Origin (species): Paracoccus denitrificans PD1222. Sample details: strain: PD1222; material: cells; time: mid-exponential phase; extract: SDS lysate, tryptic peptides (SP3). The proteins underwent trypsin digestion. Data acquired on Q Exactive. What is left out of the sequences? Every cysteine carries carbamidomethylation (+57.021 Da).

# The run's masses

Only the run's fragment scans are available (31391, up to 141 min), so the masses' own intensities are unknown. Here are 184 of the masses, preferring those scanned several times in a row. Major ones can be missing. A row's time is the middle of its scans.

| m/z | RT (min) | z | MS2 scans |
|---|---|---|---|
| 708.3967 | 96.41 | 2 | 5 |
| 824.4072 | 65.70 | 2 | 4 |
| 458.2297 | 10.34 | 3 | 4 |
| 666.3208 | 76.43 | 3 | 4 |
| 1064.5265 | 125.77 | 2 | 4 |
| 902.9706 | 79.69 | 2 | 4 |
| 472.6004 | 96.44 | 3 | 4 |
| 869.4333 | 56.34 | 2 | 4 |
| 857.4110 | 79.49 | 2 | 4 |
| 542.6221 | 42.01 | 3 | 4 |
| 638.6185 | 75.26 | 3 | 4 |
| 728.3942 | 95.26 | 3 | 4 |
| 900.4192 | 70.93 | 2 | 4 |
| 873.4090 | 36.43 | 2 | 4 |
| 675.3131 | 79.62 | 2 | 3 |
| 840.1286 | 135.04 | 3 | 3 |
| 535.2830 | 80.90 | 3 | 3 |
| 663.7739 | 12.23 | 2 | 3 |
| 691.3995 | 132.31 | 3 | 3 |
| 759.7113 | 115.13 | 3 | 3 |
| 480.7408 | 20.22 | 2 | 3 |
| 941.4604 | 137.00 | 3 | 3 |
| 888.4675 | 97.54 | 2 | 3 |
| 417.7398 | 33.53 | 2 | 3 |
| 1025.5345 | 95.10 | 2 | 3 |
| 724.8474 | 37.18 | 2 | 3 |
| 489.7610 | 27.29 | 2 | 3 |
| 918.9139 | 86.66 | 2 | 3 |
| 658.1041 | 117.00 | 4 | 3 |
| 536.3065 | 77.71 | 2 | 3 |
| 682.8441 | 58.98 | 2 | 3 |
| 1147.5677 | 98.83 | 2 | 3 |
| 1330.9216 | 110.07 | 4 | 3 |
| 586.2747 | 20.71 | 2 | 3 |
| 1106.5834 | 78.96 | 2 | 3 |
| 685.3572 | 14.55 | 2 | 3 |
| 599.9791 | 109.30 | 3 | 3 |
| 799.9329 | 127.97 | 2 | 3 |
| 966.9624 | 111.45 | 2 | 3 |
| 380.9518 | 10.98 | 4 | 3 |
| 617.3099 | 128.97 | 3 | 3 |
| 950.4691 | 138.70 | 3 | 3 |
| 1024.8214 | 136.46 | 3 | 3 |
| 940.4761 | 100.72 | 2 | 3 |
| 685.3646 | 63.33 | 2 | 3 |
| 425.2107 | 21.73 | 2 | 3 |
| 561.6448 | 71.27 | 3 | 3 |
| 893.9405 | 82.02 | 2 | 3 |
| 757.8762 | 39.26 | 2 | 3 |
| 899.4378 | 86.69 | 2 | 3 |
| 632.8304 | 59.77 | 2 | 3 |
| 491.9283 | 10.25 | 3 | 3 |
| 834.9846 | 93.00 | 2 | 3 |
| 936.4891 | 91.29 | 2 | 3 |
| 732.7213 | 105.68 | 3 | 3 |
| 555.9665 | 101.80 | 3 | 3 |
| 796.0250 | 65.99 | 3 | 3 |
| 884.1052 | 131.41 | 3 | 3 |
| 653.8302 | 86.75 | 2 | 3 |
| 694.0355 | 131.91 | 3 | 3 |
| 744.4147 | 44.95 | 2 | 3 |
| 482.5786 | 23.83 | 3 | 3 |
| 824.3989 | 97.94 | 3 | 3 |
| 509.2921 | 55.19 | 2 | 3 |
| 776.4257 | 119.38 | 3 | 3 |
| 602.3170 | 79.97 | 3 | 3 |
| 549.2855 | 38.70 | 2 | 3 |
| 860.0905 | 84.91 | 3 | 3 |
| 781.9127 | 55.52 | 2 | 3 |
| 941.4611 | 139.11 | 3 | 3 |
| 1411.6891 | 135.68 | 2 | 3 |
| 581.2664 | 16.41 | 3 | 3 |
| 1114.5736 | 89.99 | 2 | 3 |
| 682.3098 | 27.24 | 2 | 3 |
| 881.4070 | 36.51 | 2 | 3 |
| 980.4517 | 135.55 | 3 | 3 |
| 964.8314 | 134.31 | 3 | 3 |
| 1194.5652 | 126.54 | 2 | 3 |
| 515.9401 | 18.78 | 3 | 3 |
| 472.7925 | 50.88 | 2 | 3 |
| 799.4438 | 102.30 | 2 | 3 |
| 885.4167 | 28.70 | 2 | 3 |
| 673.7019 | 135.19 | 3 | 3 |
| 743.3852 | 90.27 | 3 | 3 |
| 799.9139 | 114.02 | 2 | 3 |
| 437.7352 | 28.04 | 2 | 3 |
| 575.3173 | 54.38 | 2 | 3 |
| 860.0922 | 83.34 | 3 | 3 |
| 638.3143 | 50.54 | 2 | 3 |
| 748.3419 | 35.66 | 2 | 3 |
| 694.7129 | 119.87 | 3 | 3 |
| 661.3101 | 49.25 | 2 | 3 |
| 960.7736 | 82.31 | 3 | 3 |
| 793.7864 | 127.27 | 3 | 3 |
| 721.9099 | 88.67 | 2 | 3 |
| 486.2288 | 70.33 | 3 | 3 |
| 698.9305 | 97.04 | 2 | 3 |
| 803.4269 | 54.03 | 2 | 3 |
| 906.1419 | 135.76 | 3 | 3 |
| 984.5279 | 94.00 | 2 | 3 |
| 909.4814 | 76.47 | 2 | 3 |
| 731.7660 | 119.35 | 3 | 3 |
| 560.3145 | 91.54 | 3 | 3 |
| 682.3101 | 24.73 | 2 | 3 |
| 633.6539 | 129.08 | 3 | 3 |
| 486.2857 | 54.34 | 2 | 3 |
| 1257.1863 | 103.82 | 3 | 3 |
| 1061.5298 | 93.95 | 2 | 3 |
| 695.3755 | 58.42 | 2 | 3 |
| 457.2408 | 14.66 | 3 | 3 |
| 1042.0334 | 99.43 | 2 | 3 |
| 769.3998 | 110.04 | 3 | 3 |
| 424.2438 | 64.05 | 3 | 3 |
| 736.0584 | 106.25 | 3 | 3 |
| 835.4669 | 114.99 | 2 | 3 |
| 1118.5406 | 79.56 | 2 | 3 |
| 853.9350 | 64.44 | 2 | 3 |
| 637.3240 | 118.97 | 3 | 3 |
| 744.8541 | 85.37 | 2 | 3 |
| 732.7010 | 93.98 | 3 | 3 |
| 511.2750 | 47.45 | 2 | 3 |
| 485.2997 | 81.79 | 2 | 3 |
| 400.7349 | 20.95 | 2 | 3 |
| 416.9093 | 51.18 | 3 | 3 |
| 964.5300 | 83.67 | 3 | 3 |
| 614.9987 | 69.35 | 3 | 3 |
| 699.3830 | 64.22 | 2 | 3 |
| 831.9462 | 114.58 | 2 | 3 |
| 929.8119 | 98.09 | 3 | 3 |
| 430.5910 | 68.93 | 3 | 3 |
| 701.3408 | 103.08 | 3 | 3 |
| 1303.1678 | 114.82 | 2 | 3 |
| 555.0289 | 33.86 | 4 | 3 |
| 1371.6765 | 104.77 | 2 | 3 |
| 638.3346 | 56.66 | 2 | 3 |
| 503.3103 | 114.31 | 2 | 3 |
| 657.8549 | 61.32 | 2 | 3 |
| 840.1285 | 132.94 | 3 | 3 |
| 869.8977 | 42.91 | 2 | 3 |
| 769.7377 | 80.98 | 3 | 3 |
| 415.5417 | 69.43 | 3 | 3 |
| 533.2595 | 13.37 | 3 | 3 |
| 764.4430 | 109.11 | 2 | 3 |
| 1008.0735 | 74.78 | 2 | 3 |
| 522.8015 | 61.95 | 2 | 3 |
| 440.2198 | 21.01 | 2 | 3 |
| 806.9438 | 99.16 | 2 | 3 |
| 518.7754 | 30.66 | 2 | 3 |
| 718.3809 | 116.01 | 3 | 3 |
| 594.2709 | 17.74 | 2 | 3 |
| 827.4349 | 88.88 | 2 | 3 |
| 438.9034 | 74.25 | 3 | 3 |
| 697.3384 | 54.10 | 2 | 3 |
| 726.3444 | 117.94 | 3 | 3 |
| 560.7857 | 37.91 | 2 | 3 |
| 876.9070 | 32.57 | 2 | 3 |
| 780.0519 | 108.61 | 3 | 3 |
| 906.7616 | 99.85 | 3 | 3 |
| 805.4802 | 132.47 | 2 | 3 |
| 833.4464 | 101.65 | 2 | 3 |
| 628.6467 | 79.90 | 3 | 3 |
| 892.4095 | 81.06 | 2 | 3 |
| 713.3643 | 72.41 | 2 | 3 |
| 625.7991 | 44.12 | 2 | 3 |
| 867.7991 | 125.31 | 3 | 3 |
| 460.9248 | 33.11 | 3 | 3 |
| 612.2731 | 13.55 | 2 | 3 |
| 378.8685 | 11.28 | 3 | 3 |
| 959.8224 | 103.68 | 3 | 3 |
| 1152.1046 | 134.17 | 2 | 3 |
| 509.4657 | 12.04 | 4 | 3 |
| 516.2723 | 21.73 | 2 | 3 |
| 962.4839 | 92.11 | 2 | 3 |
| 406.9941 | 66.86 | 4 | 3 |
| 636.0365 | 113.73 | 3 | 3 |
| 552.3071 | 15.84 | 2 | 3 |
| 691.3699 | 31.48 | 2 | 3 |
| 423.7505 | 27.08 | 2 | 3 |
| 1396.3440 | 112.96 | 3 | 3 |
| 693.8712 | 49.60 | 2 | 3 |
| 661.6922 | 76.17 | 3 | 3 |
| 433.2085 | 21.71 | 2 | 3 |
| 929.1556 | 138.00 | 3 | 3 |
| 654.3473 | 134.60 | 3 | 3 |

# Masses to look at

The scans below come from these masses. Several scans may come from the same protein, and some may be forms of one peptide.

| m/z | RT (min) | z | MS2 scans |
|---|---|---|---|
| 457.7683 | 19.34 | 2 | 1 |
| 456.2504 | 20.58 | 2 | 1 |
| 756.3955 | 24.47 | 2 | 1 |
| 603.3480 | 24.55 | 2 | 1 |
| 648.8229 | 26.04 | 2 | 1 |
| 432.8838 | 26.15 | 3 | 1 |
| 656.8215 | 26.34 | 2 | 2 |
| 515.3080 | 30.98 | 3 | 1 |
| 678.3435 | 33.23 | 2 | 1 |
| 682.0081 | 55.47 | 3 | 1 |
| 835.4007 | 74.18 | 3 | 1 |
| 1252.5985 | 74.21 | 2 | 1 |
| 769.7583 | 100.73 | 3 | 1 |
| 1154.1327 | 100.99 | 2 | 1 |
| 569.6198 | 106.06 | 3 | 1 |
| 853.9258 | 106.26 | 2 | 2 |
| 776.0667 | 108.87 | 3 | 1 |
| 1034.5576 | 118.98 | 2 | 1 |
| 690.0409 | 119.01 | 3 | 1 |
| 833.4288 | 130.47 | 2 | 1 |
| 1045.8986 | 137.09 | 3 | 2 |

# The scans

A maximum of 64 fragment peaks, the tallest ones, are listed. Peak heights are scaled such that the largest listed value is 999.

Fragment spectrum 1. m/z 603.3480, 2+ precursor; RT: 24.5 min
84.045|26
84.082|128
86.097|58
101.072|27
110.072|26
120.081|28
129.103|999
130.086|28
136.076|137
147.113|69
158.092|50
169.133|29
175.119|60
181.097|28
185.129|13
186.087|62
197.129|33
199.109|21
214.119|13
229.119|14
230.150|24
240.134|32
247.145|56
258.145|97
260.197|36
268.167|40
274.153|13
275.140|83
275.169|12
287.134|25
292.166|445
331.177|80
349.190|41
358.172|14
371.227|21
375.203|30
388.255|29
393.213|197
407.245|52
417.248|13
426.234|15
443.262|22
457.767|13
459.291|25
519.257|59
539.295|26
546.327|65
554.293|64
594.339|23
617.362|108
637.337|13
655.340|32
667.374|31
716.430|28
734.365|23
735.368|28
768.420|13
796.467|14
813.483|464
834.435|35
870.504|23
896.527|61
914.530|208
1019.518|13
Leading candidate: YKTPVASAQIK (firm, 99%)
Source protein: 3-phosphoshikimate 1-carboxyvinyltransferase (aroA, A1B474)
Peak assignments: 129.103 (y(1)-H2O) | 813.483 (y(8)) | 292.166 (b(2)) | 914.530 (y(9)) | 393.213 (b(3)) | 136.076 (immonium Y) | 84.082 (immonium K-NH3) | 617.362 (y(6)) | 258.145 (int VAS) | 275.140 (b(2)-NH3) | 147.113 (y(1)) | 546.327 (y(5)) | 554.293 (int PVASAQ) | 896.527 (y(9)-H2O) | 86.097 (immonium L/I) | 407.245 (y(8)^2) | 268.167 (int PVA) | 260.197 (y(2)) | 197.129 (int PV) | 240.134 (int VAS-H2O) | 375.203 (b(3)-H2O) | 169.133 (int PV-CO) | 388.255 (y(3)) | 181.097 (int TP-H2O) | 716.430 (y(7)) | 130.086 (y(1)-NH3) | 101.072 (immonium Q) | 84.045 (immonium Q-NH3) | 459.291 (y(4)) | 287.134 (int SAQ) | 230.150 (int KT) | 594.339 (precursor-H2O^2) | 371.227 (y(3)-NH3) | 199.109 (int TP) | 426.234 (int PVASA) | 358.172 (int ASAQ) | 274.153 (b(2)-H2O) | 457.767 (y(9)^2)

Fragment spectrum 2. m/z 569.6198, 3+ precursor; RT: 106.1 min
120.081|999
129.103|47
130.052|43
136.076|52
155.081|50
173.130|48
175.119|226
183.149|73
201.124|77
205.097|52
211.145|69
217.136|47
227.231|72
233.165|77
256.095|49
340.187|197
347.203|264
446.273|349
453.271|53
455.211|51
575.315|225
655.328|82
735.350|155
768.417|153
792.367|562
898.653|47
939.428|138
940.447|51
Leading candidate: VTDPLELFGCEVTAR (firm, 99%)
Source protein: 3-phosphoshikimate 1-carboxyvinyltransferase (aroA, A1B474)
Peak assignments: 120.081 (immonium F) | 792.367 (y(7)) | 446.273 (y(4)) | 347.203 (y(3)) | 175.119 (y(1)) | 575.315 (y(5)) | 340.187 (int PLE) | 735.350 (y(6)) | 768.417 (b(7)) | 939.428 (y(8)) | 655.328 (b(6)) | 201.124 (b(2)) | 183.149 (int PL-CO) | 211.145 (int PL) | 453.271 (int PLEL) | 205.097 (int FG) | 455.211 (int DPLE) | 173.130 (a(2))

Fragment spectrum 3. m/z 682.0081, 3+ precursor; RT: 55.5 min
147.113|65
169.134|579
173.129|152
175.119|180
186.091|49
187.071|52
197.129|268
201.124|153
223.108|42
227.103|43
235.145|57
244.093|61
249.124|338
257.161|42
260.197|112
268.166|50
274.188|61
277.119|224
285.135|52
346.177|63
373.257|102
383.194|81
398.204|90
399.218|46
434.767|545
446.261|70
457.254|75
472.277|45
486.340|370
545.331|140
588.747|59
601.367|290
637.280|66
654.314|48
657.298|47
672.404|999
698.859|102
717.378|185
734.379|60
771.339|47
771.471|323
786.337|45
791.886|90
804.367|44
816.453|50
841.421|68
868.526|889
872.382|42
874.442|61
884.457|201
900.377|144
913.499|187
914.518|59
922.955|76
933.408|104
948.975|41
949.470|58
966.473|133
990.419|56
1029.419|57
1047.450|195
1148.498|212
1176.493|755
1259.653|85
Leading candidate: FENQREEGGEPVADLVVR (firm, 99%)
Source protein: 3-phosphoshikimate 1-carboxyvinyltransferase (aroA, A1B474)
Peak assignments: 672.404 (y(6)) | 868.526 (y(8)) | 1176.493 (b(10)) | 169.134 (int PV-CO) | 434.767 (y(8)^2) | 486.340 (y(4)) | 249.124 (a(2)) | 771.471 (y(7)) | 601.367 (y(5)) | 197.129 (int PV) | 277.119 (b(2)) | 1148.498 (a(10)) | 884.457 (y(16)^2) | 1047.450 (b(9)) | 175.119 (y(1)) | 933.408 (b(7)) | 373.257 (y(3)) | 383.194 (int GEPV) | 637.280 (b(11)^2) | 244.093 (int EN) | 274.188 (y(2)) | 588.747 (b(10)^2) | 949.470 (y(17)^2+i) | 990.419 (b(8)) | 187.071 (int EG) | 268.166 (int PVA) | 804.367 (b(6)) | 227.103 (int EP) | 257.161 (y(2)-NH3) | 948.975 (y(17)^2)

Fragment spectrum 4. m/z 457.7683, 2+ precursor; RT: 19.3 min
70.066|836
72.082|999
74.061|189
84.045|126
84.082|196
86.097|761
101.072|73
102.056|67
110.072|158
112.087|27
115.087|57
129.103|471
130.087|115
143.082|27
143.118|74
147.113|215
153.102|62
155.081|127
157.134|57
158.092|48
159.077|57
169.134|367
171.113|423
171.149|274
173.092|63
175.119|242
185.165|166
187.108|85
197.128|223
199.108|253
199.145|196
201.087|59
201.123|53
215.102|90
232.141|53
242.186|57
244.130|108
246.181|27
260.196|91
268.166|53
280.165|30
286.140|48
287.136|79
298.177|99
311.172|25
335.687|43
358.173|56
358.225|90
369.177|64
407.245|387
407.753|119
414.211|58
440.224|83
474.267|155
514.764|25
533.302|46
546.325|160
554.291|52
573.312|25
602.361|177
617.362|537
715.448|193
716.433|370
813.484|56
Compared with scan 1, this peptide measures about 291.16 Da lighter. Recurring here: scan 1's y(1), y(2), y(5), y(6), y(7), y(8) and y(8)^2.
Leading candidate: TPVASAQIK (firm, 99%)
Source protein: 3-phosphoshikimate 1-carboxyvinyltransferase (aroA, A1B474)
Peak assignments: 72.082 (immonium V) | 70.066 (immonium P) | 86.097 (immonium L/I) | 617.362 (y(6)) | 129.103 (y(1)-H2O) | 171.113 (a(2)) | 407.245 (y(8)^2) | 716.433 (y(7)) | 169.134 (int PV-CO) | 199.108 (b(2)) | 197.128 (int PV) | 147.113 (y(1)) | 84.082 (immonium K-NH3) | 74.061 (a(1)) | 546.325 (y(5)) | 84.045 (immonium Q-NH3) | 130.087 (y(1)-NH3) | 298.177 (b(3)) | 260.196 (y(2)) | 287.136 (int SAQ) | 101.072 (immonium Q) | 242.186 (y(2)-H2O) | 159.077 (int AS) | 813.484 (y(8)) | 358.173 (int ASAQ) | 268.166 (int PVA) | 554.291 (int PVASAQ) | 280.165 (b(3)-H2O)

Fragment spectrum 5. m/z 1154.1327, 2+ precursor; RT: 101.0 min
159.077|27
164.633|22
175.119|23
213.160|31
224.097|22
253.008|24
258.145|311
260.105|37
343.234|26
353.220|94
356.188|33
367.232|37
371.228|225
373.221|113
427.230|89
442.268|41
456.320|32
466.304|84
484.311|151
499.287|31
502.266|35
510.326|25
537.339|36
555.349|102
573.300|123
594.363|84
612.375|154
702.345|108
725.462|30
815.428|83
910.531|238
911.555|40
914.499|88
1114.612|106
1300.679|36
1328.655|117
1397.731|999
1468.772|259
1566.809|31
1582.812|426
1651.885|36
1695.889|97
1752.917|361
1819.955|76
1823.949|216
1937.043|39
Leading candidate: SAVLLAGLNAPGETVVIEAEPTR (firm, 99%)
Source protein: 3-phosphoshikimate 1-carboxyvinyltransferase (aroA, A1B474)
Peak assignments: 1397.731 (y(13)) | 1582.812 (y(15)) | 1752.917 (y(17)) | 258.145 (b(3)) | 1468.772 (y(14)) | 910.531 (b(10)) | 371.228 (b(4)) | 1823.949 (y(18)) | 612.375 (b(7)) | 484.311 (b(5)) | 573.300 (y(5)) | 373.221 (y(3)) | 702.345 (y(6)) | 1114.612 (y(10)) | 555.349 (b(6)) | 1695.889 (y(16)) | 353.220 (b(4)-H2O) | 914.499 (y(8)) | 594.363 (b(7)-H2O) | 466.304 (b(5)-H2O) | 815.428 (y(7)) | 1937.043 (y(19)) | 537.339 (b(6)-H2O) | 1300.679 (y(12)) | 502.266 (y(4)) | 356.188 (y(3)-NH3) | 456.320 (a(5)) | 213.160 (int VL) | 725.462 (b(8)) | 159.077 (b(2)) | 343.234 (a(4)) | 175.119 (y(1))

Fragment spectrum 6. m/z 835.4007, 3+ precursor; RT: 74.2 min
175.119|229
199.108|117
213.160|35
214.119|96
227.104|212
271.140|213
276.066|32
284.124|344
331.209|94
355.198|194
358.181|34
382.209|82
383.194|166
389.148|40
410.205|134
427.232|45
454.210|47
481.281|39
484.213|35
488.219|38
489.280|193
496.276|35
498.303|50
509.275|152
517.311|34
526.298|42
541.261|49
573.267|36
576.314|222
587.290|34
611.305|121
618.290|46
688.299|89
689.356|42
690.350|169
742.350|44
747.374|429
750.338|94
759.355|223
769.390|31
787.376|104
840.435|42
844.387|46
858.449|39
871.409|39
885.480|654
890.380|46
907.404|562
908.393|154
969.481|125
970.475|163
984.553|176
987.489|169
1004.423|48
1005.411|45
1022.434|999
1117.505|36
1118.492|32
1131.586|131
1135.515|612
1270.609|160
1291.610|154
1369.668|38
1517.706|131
Leading candidate: VNGVGVGGFAEPEGVIDCGNSGTGVR (firm, 99%)
Source protein: 3-phosphoshikimate 1-carboxyvinyltransferase (aroA, A1B474)
Peak assignments: 1022.434 (y(10)) | 1135.515 (y(11)) | 907.404 (y(9)) | 747.374 (y(8)) | 284.124 (int PEG) | 175.119 (y(1)) | 759.355 (y(15)^2) | 576.314 (y(6)) | 271.140 (b(3)) | 227.104 (int EP) | 489.280 (y(5)) | 987.489 (b(11)) | 690.350 (y(7)) | 383.194 (int PEGV) | 970.475 (b(11)-NH3) | 1270.609 (b(14)) | 1291.610 (y(13)) | 509.275 (b(6)-NH3) | 410.205 (b(5)-NH3) | 1517.706 (y(15)) | 969.481 (b(11)-H2O) | 611.305 (int PEGVID) | 199.108 (int EP-CO) | 214.119 (b(2)) | 331.209 (y(3)) | 498.303 (a(6)) | 1004.423 (y(10)-H2O) | 454.210 (y(9)^2) | 890.380 (y(9)-NH3) | 427.232 (b(5)) | 1005.411 (y(10)-NH3) | 526.298 (b(6)) | 840.435 (b(10)-H2O) | 389.148 (int IDC) | 858.449 (b(10)) | 1369.668 (b(15)) | 488.219 (int VIDC) | 1117.505 (y(11)-H2O) | 213.160 (int VI) | 496.276 (int PEGVI) | 276.066 (int DC) | 1118.492 (y(11)-NH3)

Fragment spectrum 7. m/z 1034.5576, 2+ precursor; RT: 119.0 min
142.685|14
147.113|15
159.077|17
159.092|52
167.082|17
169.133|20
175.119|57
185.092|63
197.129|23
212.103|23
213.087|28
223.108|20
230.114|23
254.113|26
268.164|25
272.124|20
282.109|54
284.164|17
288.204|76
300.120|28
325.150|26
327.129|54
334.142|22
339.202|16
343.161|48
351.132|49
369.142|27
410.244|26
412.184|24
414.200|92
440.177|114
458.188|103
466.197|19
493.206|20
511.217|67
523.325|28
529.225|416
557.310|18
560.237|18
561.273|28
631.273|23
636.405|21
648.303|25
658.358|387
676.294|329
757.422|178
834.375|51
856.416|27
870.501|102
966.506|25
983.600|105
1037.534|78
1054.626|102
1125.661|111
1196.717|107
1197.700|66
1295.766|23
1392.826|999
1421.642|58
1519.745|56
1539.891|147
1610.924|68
Leading candidate: DPSSAAFPVAAALIVPGSEIR (firm, 99%)
Source protein: 3-phosphoshikimate 1-carboxyvinyltransferase (aroA, A1B474)
Peak assignments: 1392.826 (y(14)) | 529.225 (b(6)) | 658.358 (y(6)) | 676.294 (b(7)) | 757.422 (y(7)) | 1539.891 (y(15)) | 440.177 (b(5)-H2O) | 1125.661 (y(11)) | 1196.717 (y(12)) | 983.600 (y(9)) | 458.188 (b(5)) | 1054.626 (y(10)) | 870.501 (y(8)) | 414.200 (int PSSAA) | 288.204 (y(2)) | 1610.924 (y(16)) | 511.217 (b(6)-H2O) | 185.092 (a(2)) | 175.119 (y(1)) | 282.109 (b(3)-H2O) | 343.161 (int PSSA) | 213.087 (b(2)) | 300.120 (b(3)) | 523.325 (int PVAAAL) | 369.142 (b(4)-H2O) | 268.164 (int PVA) | 648.303 (a(7)) | 1295.766 (y(13)) | 197.129 (int PV) | 230.114 (int SAA) | 212.103 (int SAA-H2O) | 272.124 (a(3)) | 169.133 (int PV-CO) | 159.077 (int SA) | 339.202 (int PVAA)

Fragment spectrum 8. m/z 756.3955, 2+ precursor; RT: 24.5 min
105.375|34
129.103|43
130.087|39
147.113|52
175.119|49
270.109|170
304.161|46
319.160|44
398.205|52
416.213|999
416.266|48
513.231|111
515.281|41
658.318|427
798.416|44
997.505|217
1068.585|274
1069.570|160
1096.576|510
Leading candidate: RSGPLTGEAQVPGDK (good, 90%)
Source protein: 3-phosphoshikimate 1-carboxyvinyltransferase (aroA, A1B474)
Peak assignments: 416.213 (y(4)) | 1096.576 (b(11)) | 1068.585 (a(11)) | 997.505 (b(10)) | 270.109 (int PGD) | 398.205 (y(4)-H2O) | 147.113 (y(1)) | 798.416 (b(8)) | 319.160 (y(3)) | 129.103 (y(1)-H2O) | 515.281 (y(5)) | 130.087 (y(1)-NH3)

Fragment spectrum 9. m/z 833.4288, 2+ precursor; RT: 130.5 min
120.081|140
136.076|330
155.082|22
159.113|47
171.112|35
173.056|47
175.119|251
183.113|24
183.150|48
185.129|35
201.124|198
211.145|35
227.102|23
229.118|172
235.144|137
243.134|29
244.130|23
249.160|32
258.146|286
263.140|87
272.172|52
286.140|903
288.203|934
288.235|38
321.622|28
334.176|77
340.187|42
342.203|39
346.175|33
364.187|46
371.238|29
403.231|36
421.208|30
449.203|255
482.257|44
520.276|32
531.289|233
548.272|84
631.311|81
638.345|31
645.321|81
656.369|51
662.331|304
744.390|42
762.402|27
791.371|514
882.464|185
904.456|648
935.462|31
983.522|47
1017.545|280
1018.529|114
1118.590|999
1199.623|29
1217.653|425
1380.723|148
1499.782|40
Leading candidate: DGLYVTLLEMGADIR (firm, 99%)
Source protein: 3-phosphoshikimate 1-carboxyvinyltransferase (aroA, A1B474)
Peak assignments: 1118.590 (y(10)) | 288.203 (y(2)) | 286.140 (b(3)) | 904.456 (y(8)) | 791.371 (y(7)) | 1217.653 (y(11)) | 136.076 (immonium Y) | 662.331 (y(6)) | 258.146 (a(3)) | 1017.545 (y(9)) | 449.203 (b(4)) | 175.119 (y(1)) | 531.289 (y(5)) | 201.124 (int VT) | 229.118 (int DI) | 1380.723 (y(12)) | 235.144 (int YV-CO) | 263.140 (int YV) | 548.272 (b(5)) | 631.311 (b(6)-H2O) | 334.176 (int GLY) | 173.056 (b(2)) | 364.187 (int YVT) | 744.390 (b(7)-H2O) | 403.231 (y(3)) | 171.112 (int GL) | 346.175 (int YVT-H2O) | 520.276 (a(5)) | 421.208 (a(4)) | 243.134 (int LE) | 762.402 (b(7)) | 183.113 (int VT-H2O)

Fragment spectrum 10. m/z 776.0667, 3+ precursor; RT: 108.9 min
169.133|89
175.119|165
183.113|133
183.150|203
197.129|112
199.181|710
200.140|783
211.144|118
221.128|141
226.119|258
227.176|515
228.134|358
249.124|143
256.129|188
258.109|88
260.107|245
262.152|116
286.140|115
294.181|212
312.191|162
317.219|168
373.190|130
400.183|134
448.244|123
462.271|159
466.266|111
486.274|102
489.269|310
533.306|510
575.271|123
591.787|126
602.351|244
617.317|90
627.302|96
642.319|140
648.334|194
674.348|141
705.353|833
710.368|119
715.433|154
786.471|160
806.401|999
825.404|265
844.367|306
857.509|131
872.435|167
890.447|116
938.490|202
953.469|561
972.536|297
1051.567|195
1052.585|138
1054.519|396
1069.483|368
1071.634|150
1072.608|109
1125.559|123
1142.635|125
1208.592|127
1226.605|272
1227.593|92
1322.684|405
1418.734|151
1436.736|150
Leading candidate: LIMGAMATTPITATFTGDASLSR (firm, 99%)
Source protein: 3-phosphoshikimate 1-carboxyvinyltransferase (aroA, A1B474)
Peak assignments: 806.401 (y(8)) | 705.353 (y(7)) | 199.181 (a(2)) | 953.469 (y(9)) | 227.176 (b(2)) | 533.306 (y(5)) | 1054.519 (y(10)) | 1226.605 (y(12)) | 260.107 (int MGA) | 294.181 (int TPI-H2O) | 183.150 (int PI-CO) | 648.334 (y(6)) | 872.435 (b(9)-H2O) | 175.119 (y(1)) | 312.191 (int TPI) | 462.271 (y(4)) | 1418.734 (y(14)-H2O) | 1436.736 (y(14)) | 249.124 (int TF) | 221.128 (int TF-CO) | 373.190 (int IMGA) | 1208.592 (y(12)-H2O) | 1125.559 (y(11)) | 710.368 (y(14)-NH3^2) | 211.144 (int PI) | 262.152 (y(2)) | 890.447 (b(9)) | 486.274 (b(5)) | 617.317 (b(6))

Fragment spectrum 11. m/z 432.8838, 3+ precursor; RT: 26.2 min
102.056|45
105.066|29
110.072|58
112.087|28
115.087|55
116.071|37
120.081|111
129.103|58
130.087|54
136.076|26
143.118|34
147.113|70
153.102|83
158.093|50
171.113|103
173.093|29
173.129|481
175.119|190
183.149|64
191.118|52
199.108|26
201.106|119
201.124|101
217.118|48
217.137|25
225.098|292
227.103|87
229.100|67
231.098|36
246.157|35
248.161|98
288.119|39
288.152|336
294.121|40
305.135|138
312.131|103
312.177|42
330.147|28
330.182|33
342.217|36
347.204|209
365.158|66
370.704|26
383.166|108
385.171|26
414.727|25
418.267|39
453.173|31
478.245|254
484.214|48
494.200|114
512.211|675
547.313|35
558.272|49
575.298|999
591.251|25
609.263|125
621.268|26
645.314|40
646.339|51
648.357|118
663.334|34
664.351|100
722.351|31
Leading candidate: SHSAEPLPMTAR (firm, 99%)
Source protein: 3-phosphoshikimate 1-carboxyvinyltransferase (aroA, A1B474)
Peak assignments: 575.298 (y(5)) | 512.211 (b(5)) | 288.152 (y(5)^2) | 225.098 (b(2)) | 478.245 (y(4)) | 347.204 (y(3)) | 175.119 (y(1)) | 305.135 (b(6)^2) | 609.263 (b(6)) | 201.106 (int PM-CO) | 494.200 (b(5)-H2O) | 383.166 (b(4)) | 312.131 (b(3)) | 227.103 (int EP) | 229.100 (int PM) | 365.158 (b(4)-H2O) | 110.072 (immonium H) | 158.093 (y(1)-NH3) | 558.272 (y(5)-NH3) | 484.214 (a(5)) | 102.056 (immonium E) | 294.121 (b(3)-H2O) | 288.119 (int SAE) | 246.157 (y(2)) | 722.351 (b(7)) | 173.093 (int TA) | 330.147 (int PMT) | 112.087 (immonium R-NH3) | 199.108 (int EP-CO) | 385.171 (int SAEP) | 591.251 (b(6)-H2O)

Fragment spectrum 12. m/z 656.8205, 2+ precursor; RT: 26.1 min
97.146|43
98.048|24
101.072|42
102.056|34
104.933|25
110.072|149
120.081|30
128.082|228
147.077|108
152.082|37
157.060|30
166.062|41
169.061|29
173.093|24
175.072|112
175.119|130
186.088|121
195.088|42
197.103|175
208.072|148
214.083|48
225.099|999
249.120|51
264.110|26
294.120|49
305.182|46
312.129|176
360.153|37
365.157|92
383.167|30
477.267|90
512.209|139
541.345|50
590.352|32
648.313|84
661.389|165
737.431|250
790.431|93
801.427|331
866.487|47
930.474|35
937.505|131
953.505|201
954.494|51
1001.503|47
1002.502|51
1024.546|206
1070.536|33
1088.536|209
Against scan 11, this peptide measures about 16.00 Da heavier. Shared peaks include scan 11's b(2), b(3), b(4), b(5) and y(1).
Leading candidate: SHSAEPLPM[Oxidation]TAR (good, 90%)
Source protein: 3-phosphoshikimate 1-carboxyvinyltransferase (aroA, A1B474)
Peak assignments: 225.099 (b(2)) | 801.427 (y(7)) | 737.431 (y(7)-CH4SO) | 1088.536 (y(10)) | 1024.546 (y(10)-CH4SO) | 312.129 (b(3)) | 197.103 (a(2)) | 110.072 (immonium H) | 512.209 (b(5)) | 937.505 (y(9)-CH4SO) | 175.119 (y(1)) | 365.157 (b(4)-H2O) | 648.313 (precursor-NH3^2) | 1002.502 (y(9)+i) | 294.120 (b(3)-H2O) | 1001.503 (y(9)) | 930.474 (y(8)) | 102.056 (immonium E) | 1070.536 (y(10)-H2O) | 383.167 (b(4)) | 173.093 (int TA)
Further peaks fit a co-eluting peptide: SSGQYEAITASAK (2+, m/z 656.82): 175.072 (b(2)) | 305.182 (y(3)) | 360.153 (b(4)) | 477.267 (y(5)) | 590.352 (y(6)) | 661.389 (y(7)) | 790.431 (y(8))

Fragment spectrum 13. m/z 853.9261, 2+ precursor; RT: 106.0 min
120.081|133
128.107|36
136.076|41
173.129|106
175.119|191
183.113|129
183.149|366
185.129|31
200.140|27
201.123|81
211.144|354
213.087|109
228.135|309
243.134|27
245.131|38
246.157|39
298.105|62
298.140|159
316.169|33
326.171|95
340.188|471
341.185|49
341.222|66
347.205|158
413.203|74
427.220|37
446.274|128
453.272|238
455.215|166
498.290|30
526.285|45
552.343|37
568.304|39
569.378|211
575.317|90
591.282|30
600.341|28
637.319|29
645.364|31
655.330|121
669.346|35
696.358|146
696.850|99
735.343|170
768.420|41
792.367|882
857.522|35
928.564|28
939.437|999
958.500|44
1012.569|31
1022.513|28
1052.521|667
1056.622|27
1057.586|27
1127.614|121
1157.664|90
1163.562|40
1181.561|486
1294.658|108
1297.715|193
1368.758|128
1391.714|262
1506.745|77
The same neutral mass as scan 2, at another charge and at about the same time. The peaks in common include that scan's b(7), y(1), y(3), y(4), y(5), y(6), y(7) and y(8).
Leading candidate: VTDPLELFGCEVTAR (firm, 99%)
Source protein: 3-phosphoshikimate 1-carboxyvinyltransferase (aroA, A1B474)
Peak assignments: 939.437 (y(8)) | 792.367 (y(7)) | 1052.521 (y(9)) | 1181.561 (y(10)) | 340.188 (int PLE) | 183.149 (int PL-CO) | 211.144 (int PL) | 1391.714 (y(12)) | 453.272 (int PLEL) | 175.119 (y(1)) | 735.343 (y(6)) | 455.215 (int DPLE) | 298.140 (b(3)-H2O) | 347.205 (y(3)) | 696.358 (y(12)^2) | 120.081 (immonium F) | 183.113 (b(2)-H2O) | 446.274 (y(4)) | 655.330 (b(6)) | 213.087 (int DP) | 1294.658 (y(11)) | 173.129 (a(2)) | 326.171 (int DPL) | 575.317 (y(5)) | 201.123 (b(2)) | 1506.745 (y(13)) | 413.203 (b(4)) | 526.285 (b(5)) | 768.420 (b(7)) | 1163.562 (y(10)-H2O) | 246.157 (y(2)) | 427.220 (int TDPL) | 591.282 (y(10)^2) | 498.290 (a(5)) | 637.319 (b(6)-H2O) | 600.341 (int PLELF) | 243.134 (int LE)

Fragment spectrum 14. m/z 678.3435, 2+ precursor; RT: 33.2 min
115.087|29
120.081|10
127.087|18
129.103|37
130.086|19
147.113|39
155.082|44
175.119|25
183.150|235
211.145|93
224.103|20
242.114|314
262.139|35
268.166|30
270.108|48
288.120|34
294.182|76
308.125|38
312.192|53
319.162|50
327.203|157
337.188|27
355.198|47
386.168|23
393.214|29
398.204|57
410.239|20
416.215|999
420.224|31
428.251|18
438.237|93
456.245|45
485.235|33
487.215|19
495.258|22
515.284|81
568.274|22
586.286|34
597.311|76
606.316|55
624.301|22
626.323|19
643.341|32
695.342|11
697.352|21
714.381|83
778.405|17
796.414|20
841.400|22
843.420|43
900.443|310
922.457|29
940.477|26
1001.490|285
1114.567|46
Against scan 8, the neutral mass is about 156.10 Da lighter. The peaks in common include scan 8's y(1), y(3), y(4) and y(5). Moved by the same mass: that scan's b(10) to 841.400 (b(9) here), b(11) to 940.477 (b(10) here).
Leading candidate: SGPLTGEAQVPGDK (firm, 99%)
Source protein: 3-phosphoshikimate 1-carboxyvinyltransferase (aroA, A1B474)
Peak assignments: 416.215 (y(4)) | 242.114 (b(3)) | 900.443 (y(9)) | 1001.490 (y(10)) | 183.150 (int PL-CO) | 327.203 (a(4)) | 438.237 (b(5)-H2O) | 211.145 (int PL) | 714.381 (y(7)) | 515.284 (y(5)) | 294.182 (int PLT-H2O) | 597.311 (y(12)-H2O^2) | 398.204 (y(4)-H2O) | 606.316 (y(12)^2) | 312.192 (int PLT) | 319.162 (y(3)) | 270.108 (int PGD) | 355.198 (b(4)) | 1114.567 (y(11)) | 456.245 (b(5)) | 155.082 (int GP) | 843.420 (y(8)) | 147.113 (y(1)) | 129.103 (y(1)-H2O) | 262.139 (y(2)) | 288.120 (int TGE) | 643.341 (y(6)) | 268.166 (int GPL) | 922.457 (b(10)-H2O) | 337.188 (b(4)-H2O) | 940.477 (b(10)) | 386.168 (int GEAQ) | 841.400 (b(9)) | 624.301 (b(7)-H2O) | 495.258 (b(6)-H2O) | 697.352 (y(7)-NH3) | 224.103 (b(3)-H2O) | 130.086 (y(1)-NH3) | 428.251 (a(5)) | 127.087 (int GP-CO) | 695.342 (b(8)-H2O)

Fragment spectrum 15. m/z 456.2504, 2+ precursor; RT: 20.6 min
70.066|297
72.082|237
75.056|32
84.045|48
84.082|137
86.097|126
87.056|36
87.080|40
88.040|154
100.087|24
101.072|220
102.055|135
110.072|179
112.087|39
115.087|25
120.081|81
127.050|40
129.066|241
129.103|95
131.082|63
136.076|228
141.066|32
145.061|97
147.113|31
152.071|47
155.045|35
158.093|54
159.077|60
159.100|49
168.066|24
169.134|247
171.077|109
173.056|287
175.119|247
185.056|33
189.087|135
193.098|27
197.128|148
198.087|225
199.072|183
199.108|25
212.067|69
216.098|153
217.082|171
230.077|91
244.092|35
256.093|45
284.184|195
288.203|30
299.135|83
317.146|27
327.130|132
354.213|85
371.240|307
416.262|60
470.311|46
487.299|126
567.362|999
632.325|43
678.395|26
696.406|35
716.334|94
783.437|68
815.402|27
Leading candidate: GASEPVPVR (firm, 99%)
Source protein: 3-phosphoshikimate 1-carboxyvinyltransferase (aroA, A1B474)
Peak assignments: 567.362 (y(5)) | 371.240 (y(3)) | 70.066 (immonium P) | 175.119 (y(1)) | 169.134 (int PV-CO) | 129.066 (b(2)) | 72.082 (immonium V) | 198.087 (b(3)-H2O) | 101.072 (a(2)) | 284.184 (y(5)^2) | 199.072 (int SE-H2O) | 217.082 (int SE) | 216.098 (b(3)) | 197.128 (int PV) | 189.087 (int SE-CO) | 102.055 (immonium E) | 327.130 (b(4)-H2O) | 354.213 (y(3)-NH3) | 783.437 (y(7)) | 131.082 (int AS-CO) | 159.077 (int AS) | 158.093 (y(1)-NH3) | 84.045 (immonium E-H2O) | 470.311 (y(4)) | 112.087 (immonium R-NH3) | 696.406 (y(6)) | 141.066 (int AS-H2O) | 678.395 (y(6)-H2O)

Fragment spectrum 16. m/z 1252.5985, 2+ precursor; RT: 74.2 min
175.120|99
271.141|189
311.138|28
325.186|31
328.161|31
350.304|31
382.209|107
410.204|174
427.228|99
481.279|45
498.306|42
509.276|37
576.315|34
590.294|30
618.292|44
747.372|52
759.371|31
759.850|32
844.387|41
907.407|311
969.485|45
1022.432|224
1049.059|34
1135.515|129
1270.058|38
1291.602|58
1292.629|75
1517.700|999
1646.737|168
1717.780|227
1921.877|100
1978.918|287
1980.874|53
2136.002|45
The same neutral mass as scan 6, at another charge and at about the same time. Shared peaks include that scan's y(1), y(6), y(8), y(9), y(10), y(11), y(13) and y(15).
Leading candidate: VNGVGVGGFAEPEGVIDCGNSGTGVR (firm, 98%)
Source protein: 3-phosphoshikimate 1-carboxyvinyltransferase (aroA, A1B474)
Peak assignments: 1517.700 (y(15)) | 907.407 (y(9)) | 1978.918 (y(20)) | 1717.780 (y(17)) | 1022.432 (y(10)) | 271.141 (b(3)) | 410.204 (b(5)-NH3) | 1646.737 (y(16)) | 1135.515 (y(11)) | 1921.877 (y(19)) | 175.120 (y(1)) | 427.228 (b(5)) | 1291.602 (y(13)) | 747.372 (y(8)) | 969.485 (b(11)-H2O) | 509.276 (b(6)-NH3) | 576.315 (y(6)) | 328.161 (int NGVG)

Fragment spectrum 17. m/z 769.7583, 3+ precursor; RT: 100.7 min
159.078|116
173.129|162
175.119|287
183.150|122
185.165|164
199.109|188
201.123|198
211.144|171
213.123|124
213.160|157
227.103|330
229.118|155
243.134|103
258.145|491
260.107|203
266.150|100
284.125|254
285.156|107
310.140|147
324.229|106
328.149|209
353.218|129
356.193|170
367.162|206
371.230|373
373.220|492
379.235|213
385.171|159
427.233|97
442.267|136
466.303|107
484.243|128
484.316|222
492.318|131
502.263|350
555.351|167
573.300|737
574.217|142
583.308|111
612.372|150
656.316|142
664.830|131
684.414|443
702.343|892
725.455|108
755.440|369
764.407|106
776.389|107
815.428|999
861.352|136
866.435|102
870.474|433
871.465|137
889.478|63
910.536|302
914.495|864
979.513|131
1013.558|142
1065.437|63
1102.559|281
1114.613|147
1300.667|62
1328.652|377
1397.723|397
The same neutral mass as scan 5, in a different charge state and at about the same time. Recurring here: scan 5's y(4), y(5), y(6), y(7), y(8), y(10), y(12) and y(13).
Leading candidate: SAVLLAGLNAPGETVVIEAEPTR (firm, 99%)
Source protein: 3-phosphoshikimate 1-carboxyvinyltransferase (aroA, A1B474)
Peak assignments: 815.428 (y(7)) | 702.343 (y(6)) | 914.495 (y(8)) | 573.300 (y(5)) | 373.220 (y(3)) | 258.145 (b(3)) | 1397.723 (y(13)) | 371.230 (b(4)) | 502.263 (y(4)) | 227.103 (int EP) | 910.536 (b(10)) | 175.119 (y(1)) | 284.125 (int PGE) | 484.316 (b(5)) | 328.149 (int EPT) | 201.123 (int TV) | 199.109 (int PT) | 356.193 (y(3)-NH3) | 555.351 (b(6)) | 185.165 (int VL-CO) | 173.129 (int TV-CO) | 385.171 (int PGET) | 213.160 (int VL) | 612.372 (b(7)) | 310.140 (int EPT-H2O) | 1114.613 (y(10)) | 1013.558 (y(9)) | 353.218 (b(4)-H2O) | 484.243 (int PGETV) | 159.078 (b(2)) | 583.308 (int PGETVV) | 725.455 (b(8)) | 466.303 (b(5)-H2O) | 285.156 (int GLN) | 243.134 (int IE) | 1300.667 (y(12))

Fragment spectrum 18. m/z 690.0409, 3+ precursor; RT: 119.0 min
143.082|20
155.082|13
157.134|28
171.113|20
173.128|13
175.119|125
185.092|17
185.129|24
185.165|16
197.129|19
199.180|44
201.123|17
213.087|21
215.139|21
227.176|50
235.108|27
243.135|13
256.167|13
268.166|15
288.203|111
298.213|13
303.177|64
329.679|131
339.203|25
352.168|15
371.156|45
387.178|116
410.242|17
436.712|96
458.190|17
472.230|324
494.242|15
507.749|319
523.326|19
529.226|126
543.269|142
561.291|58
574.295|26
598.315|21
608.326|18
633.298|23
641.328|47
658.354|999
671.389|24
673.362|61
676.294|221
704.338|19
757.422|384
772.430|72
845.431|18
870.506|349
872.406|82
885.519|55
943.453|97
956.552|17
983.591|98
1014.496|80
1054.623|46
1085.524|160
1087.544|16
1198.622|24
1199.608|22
Same neutral mass as scan 7, in a different charge state and at about the same time. Recurring here: that scan's b(7), y(1), y(2), y(6), y(7), y(8), y(9) and y(10).
Leading candidate: DPSSAAFPVAAALIVPGSEIR (good, 95%)
Source protein: 3-phosphoshikimate 1-carboxyvinyltransferase (aroA, A1B474)
Peak assignments: 658.354 (y(6)) | 757.422 (y(7)) | 870.506 (y(8)) | 676.294 (b(7)) | 1085.524 (b(12)) | 329.679 (y(6)^2) | 529.226 (b(6)) | 175.119 (y(1)) | 288.203 (y(2)) | 983.591 (y(9)) | 943.453 (b(10)) | 872.406 (b(9)) | 1014.496 (b(11)) | 227.176 (int LI) | 641.328 (y(6)-NH3) | 1054.623 (y(10)) | 371.156 (int PGSE) | 199.180 (int LI-CO) | 157.134 (int AL-CO) | 339.203 (int PVAA) | 1198.622 (b(13)) | 185.129 (int AL) | 215.139 (int EI-CO) | 213.087 (b(2)) | 143.082 (int AA) | 171.113 (int VA) | 197.129 (int PV) | 523.326 (int PVAAAL) | 458.190 (b(5)) | 185.092 (a(2)) | 410.242 (int PVAAA) | 268.166 (int PVA) | 298.213 (int ALI) | 155.082 (int PG) | 256.167 (int AAL) | 243.135 (int EI)

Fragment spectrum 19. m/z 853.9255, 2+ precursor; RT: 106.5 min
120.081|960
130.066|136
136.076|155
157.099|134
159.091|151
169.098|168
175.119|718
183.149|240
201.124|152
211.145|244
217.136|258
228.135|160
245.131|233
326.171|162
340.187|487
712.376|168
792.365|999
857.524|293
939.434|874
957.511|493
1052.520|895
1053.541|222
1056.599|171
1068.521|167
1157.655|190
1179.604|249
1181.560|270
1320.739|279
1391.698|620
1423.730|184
Same neutral mass as scan 2, at another charge and at about the same time. The peaks in common include scan 2's b(2), y(1), y(7) and y(8).
Leading candidate: VTDPLELFGCEVTAR (firm, 99%)
Source protein: 3-phosphoshikimate 1-carboxyvinyltransferase (aroA, A1B474)
Peak assignments: 792.365 (y(7)) | 120.081 (immonium F) | 1052.520 (y(9)) | 939.434 (y(8)) | 175.119 (y(1)) | 1391.698 (y(12)) | 340.187 (int PLE) | 1181.560 (y(10)) | 211.145 (int PL) | 183.149 (int PL-CO) | 326.171 (int DPL) | 201.124 (b(2))

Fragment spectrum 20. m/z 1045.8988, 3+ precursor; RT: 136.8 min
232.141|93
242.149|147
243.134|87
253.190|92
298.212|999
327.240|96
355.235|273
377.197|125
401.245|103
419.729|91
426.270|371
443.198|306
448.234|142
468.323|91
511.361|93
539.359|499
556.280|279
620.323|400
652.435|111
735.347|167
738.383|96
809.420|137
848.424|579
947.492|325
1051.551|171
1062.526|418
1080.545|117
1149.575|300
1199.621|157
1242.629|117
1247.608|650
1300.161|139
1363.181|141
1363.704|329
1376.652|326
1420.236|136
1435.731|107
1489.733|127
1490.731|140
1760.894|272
Leading candidate: ALILGALSVGETHITGLLEGQDVLDTAAAMR (firm, 99%)
Source protein: 3-phosphoshikimate 1-carboxyvinyltransferase (aroA, A1B474)
Peak assignments: 298.212 (b(3)) | 1247.608 (y(12)) | 848.424 (y(8)) | 539.359 (b(6)) | 1062.526 (y(10)) | 620.323 (y(6)) | 1376.652 (y(13)) | 947.492 (y(9)) | 1149.575 (y(22)^2) | 355.235 (int ILGA) | 1760.894 (y(17)) | 735.347 (y(7)) | 242.149 (int LGA) | 448.234 (y(4)) | 1363.181 (y(27)^2) | 1490.731 (y(14)+i) | 1489.733 (y(14)) | 377.197 (y(3)) | 1242.629 (y(24)^2) | 652.435 (b(7)) | 511.361 (a(6)) | 468.323 (b(5)) | 243.134 (int LE)

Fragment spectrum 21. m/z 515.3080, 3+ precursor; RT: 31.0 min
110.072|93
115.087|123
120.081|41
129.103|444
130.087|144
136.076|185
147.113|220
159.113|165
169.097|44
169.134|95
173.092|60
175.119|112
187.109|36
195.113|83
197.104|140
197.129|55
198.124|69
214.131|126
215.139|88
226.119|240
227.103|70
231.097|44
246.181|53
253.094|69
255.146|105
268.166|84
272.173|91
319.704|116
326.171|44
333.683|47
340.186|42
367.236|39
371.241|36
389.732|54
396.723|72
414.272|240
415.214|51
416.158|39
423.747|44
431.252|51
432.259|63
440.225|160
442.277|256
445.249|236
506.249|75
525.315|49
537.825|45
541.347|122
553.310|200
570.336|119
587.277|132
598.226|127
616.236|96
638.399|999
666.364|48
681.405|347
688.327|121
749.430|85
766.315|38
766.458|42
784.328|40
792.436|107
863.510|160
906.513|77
Leading candidate: GRPELKPQPVAVPR (firm, 99%)
Source protein: 3-phosphoshikimate 1-carboxyvinyltransferase (aroA, A1B474)
Peak assignments: 638.399 (y(6)) | 681.405 (b(6)) | 442.277 (y(4)) | 226.119 (int PQ) | 445.249 (b(8)-NH3^2) | 553.310 (b(5)) | 440.225 (b(4)) | 863.510 (y(8)) | 197.104 (b(2)-NH3) | 214.131 (b(2)) | 541.347 (y(5)) | 319.704 (y(6)^2) | 175.119 (y(1)) | 255.146 (y(2)-NH3) | 169.134 (int PV-CO) | 272.173 (y(2)) | 749.430 (y(7)-NH3) | 268.166 (int PVA) | 906.513 (b(8)) | 227.103 (int PE) | 198.124 (int PQ-CO) | 432.259 (y(8)^2) | 197.129 (int PV) | 389.732 (b(7)^2) | 525.315 (a(5)) | 423.747 (y(8)-NH3^2) | 766.458 (y(7)) | 340.186 (int PEL) | 367.236 (int PVAV) | 371.241 (y(3))

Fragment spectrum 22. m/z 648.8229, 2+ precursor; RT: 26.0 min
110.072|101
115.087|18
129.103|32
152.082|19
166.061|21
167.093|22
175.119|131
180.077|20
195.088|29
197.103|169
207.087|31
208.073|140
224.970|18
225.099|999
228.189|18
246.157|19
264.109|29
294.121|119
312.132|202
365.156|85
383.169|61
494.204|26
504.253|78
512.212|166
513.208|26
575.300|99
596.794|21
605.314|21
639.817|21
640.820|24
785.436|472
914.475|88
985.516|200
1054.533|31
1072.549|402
Same neutral mass as scan 11, in a different charge state and at about the same time. The peaks in common include scan 11's b(2), b(3), b(4), b(5), y(1), y(2) and y(5).
Leading candidate: SHSAEPLPMTAR (firm, 99%)
Source protein: 3-phosphoshikimate 1-carboxyvinyltransferase (aroA, A1B474)
Peak assignments: 225.099 (b(2)) | 785.436 (y(7)) | 1072.549 (y(10)) | 312.132 (b(3)) | 985.516 (y(9)) | 197.103 (a(2)) | 512.212 (b(5)) | 175.119 (y(1)) | 294.121 (b(3)-H2O) | 110.072 (immonium H) | 575.300 (y(5)) | 914.475 (y(8)) | 365.156 (b(4)-H2O) | 383.169 (b(4)) | 1054.533 (y(10)-H2O) | 207.087 (b(2)-H2O) | 494.204 (b(5)-H2O) | 605.314 (y(11)^2) | 639.817 (precursor-H2O^2) | 596.794 (y(11)-NH3^2) | 246.157 (y(2))

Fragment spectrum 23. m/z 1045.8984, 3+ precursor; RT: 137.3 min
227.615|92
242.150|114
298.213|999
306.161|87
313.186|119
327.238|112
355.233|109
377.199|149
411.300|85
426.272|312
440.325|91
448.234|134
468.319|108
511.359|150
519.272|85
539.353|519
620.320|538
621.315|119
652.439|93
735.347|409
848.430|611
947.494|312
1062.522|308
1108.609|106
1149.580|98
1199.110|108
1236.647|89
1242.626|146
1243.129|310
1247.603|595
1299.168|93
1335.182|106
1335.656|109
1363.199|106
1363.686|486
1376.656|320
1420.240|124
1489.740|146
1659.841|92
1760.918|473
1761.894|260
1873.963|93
The same precursor as scan 20. Recurring here: that scan's y(9), y(10), y(12), y(13), y(14), y(22)^2, y(24)^2 and y(27)^2.
Leading candidate: ALILGALSVGETHITGLLEGQDVLDTAAAMR (firm, 99%)
Source protein: 3-phosphoshikimate 1-carboxyvinyltransferase (aroA, A1B474)
Peak assignments: 298.213 (b(3)) | 848.430 (y(8)) | 1247.603 (y(12)) | 620.320 (y(6)) | 539.353 (b(6)) | 735.347 (y(7)) | 1376.656 (y(13)) | 947.494 (y(9)) | 1243.129 (y(24)^2+i) | 1062.522 (y(10)) | 511.359 (a(6)) | 377.199 (y(3)) | 1489.740 (y(14)) | 1242.626 (y(24)^2) | 448.234 (y(4)) | 242.150 (int LGA) | 355.233 (int ILGA) | 468.319 (b(5)) | 1199.110 (y(23)^2) | 1363.199 (y(27)^2) | 1149.580 (y(22)^2) | 652.439 (b(7)) | 1873.963 (y(18)) | 1299.168 (y(25)^2) | 1659.841 (y(16)) | 440.325 (a(5)) | 306.161 (y(2)) | 411.300 (b(4)) | 519.272 (y(5))

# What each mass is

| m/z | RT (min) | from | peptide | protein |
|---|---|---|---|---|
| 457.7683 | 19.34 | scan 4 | TPVASAQIK | aroA |
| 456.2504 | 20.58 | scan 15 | GASEPVPVR | aroA |
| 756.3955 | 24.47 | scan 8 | RSGPLTGEAQVPGDK | aroA |
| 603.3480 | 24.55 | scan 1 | YKTPVASAQIK | aroA |
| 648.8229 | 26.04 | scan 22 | SHSAEPLPMTAR | aroA |
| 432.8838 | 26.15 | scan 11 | SHSAEPLPMTAR | aroA |
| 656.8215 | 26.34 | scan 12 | SHSAEPLPM[Oxidation]TAR | aroA |
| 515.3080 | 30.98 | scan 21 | GRPELKPQPVAVPR | aroA |
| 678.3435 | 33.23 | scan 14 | SGPLTGEAQVPGDK | aroA |
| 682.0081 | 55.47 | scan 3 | FENQREEGGEPVADLVVR | aroA |
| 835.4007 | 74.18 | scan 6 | VNGVGVGGFAEPEGVIDCGNSGTGVR | aroA |
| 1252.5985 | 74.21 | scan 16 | VNGVGVGGFAEPEGVIDCGNSGTGVR | aroA |
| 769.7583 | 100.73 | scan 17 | SAVLLAGLNAPGETVVIEAEPTR | aroA |
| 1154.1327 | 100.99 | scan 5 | SAVLLAGLNAPGETVVIEAEPTR | aroA |
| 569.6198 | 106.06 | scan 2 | VTDPLELFGCEVTAR | aroA |
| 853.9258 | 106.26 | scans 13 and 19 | VTDPLELFGCEVTAR | aroA |
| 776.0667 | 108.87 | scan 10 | LIMGAMATTPITATFTGDASLSR | aroA |
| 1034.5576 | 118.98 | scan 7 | DPSSAAFPVAAALIVPGSEIR | aroA |
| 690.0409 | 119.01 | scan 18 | DPSSAAFPVAAALIVPGSEIR | aroA |
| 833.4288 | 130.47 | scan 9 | DGLYVTLLEMGADIR | aroA |
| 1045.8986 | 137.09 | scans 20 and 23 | ALILGALSVGETHITGLLEGQDVLDTAAAMR | aroA |

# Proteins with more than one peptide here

- Scans 1, 2, 3, 4, 5, 6, 7, 8, 9, 10, 11, 12, 13, 14, 15, 16, 17, 18, 19, 20, 21, 22 and 23: 15 peptides of 3-phosphoshikimate 1-carboxyvinyltransferase (aroA, A1B474). These scans cover residues 2-28, 34-64, 80-128, 134-148, 159-201, 230-264 and 275-307 of its 443 residues.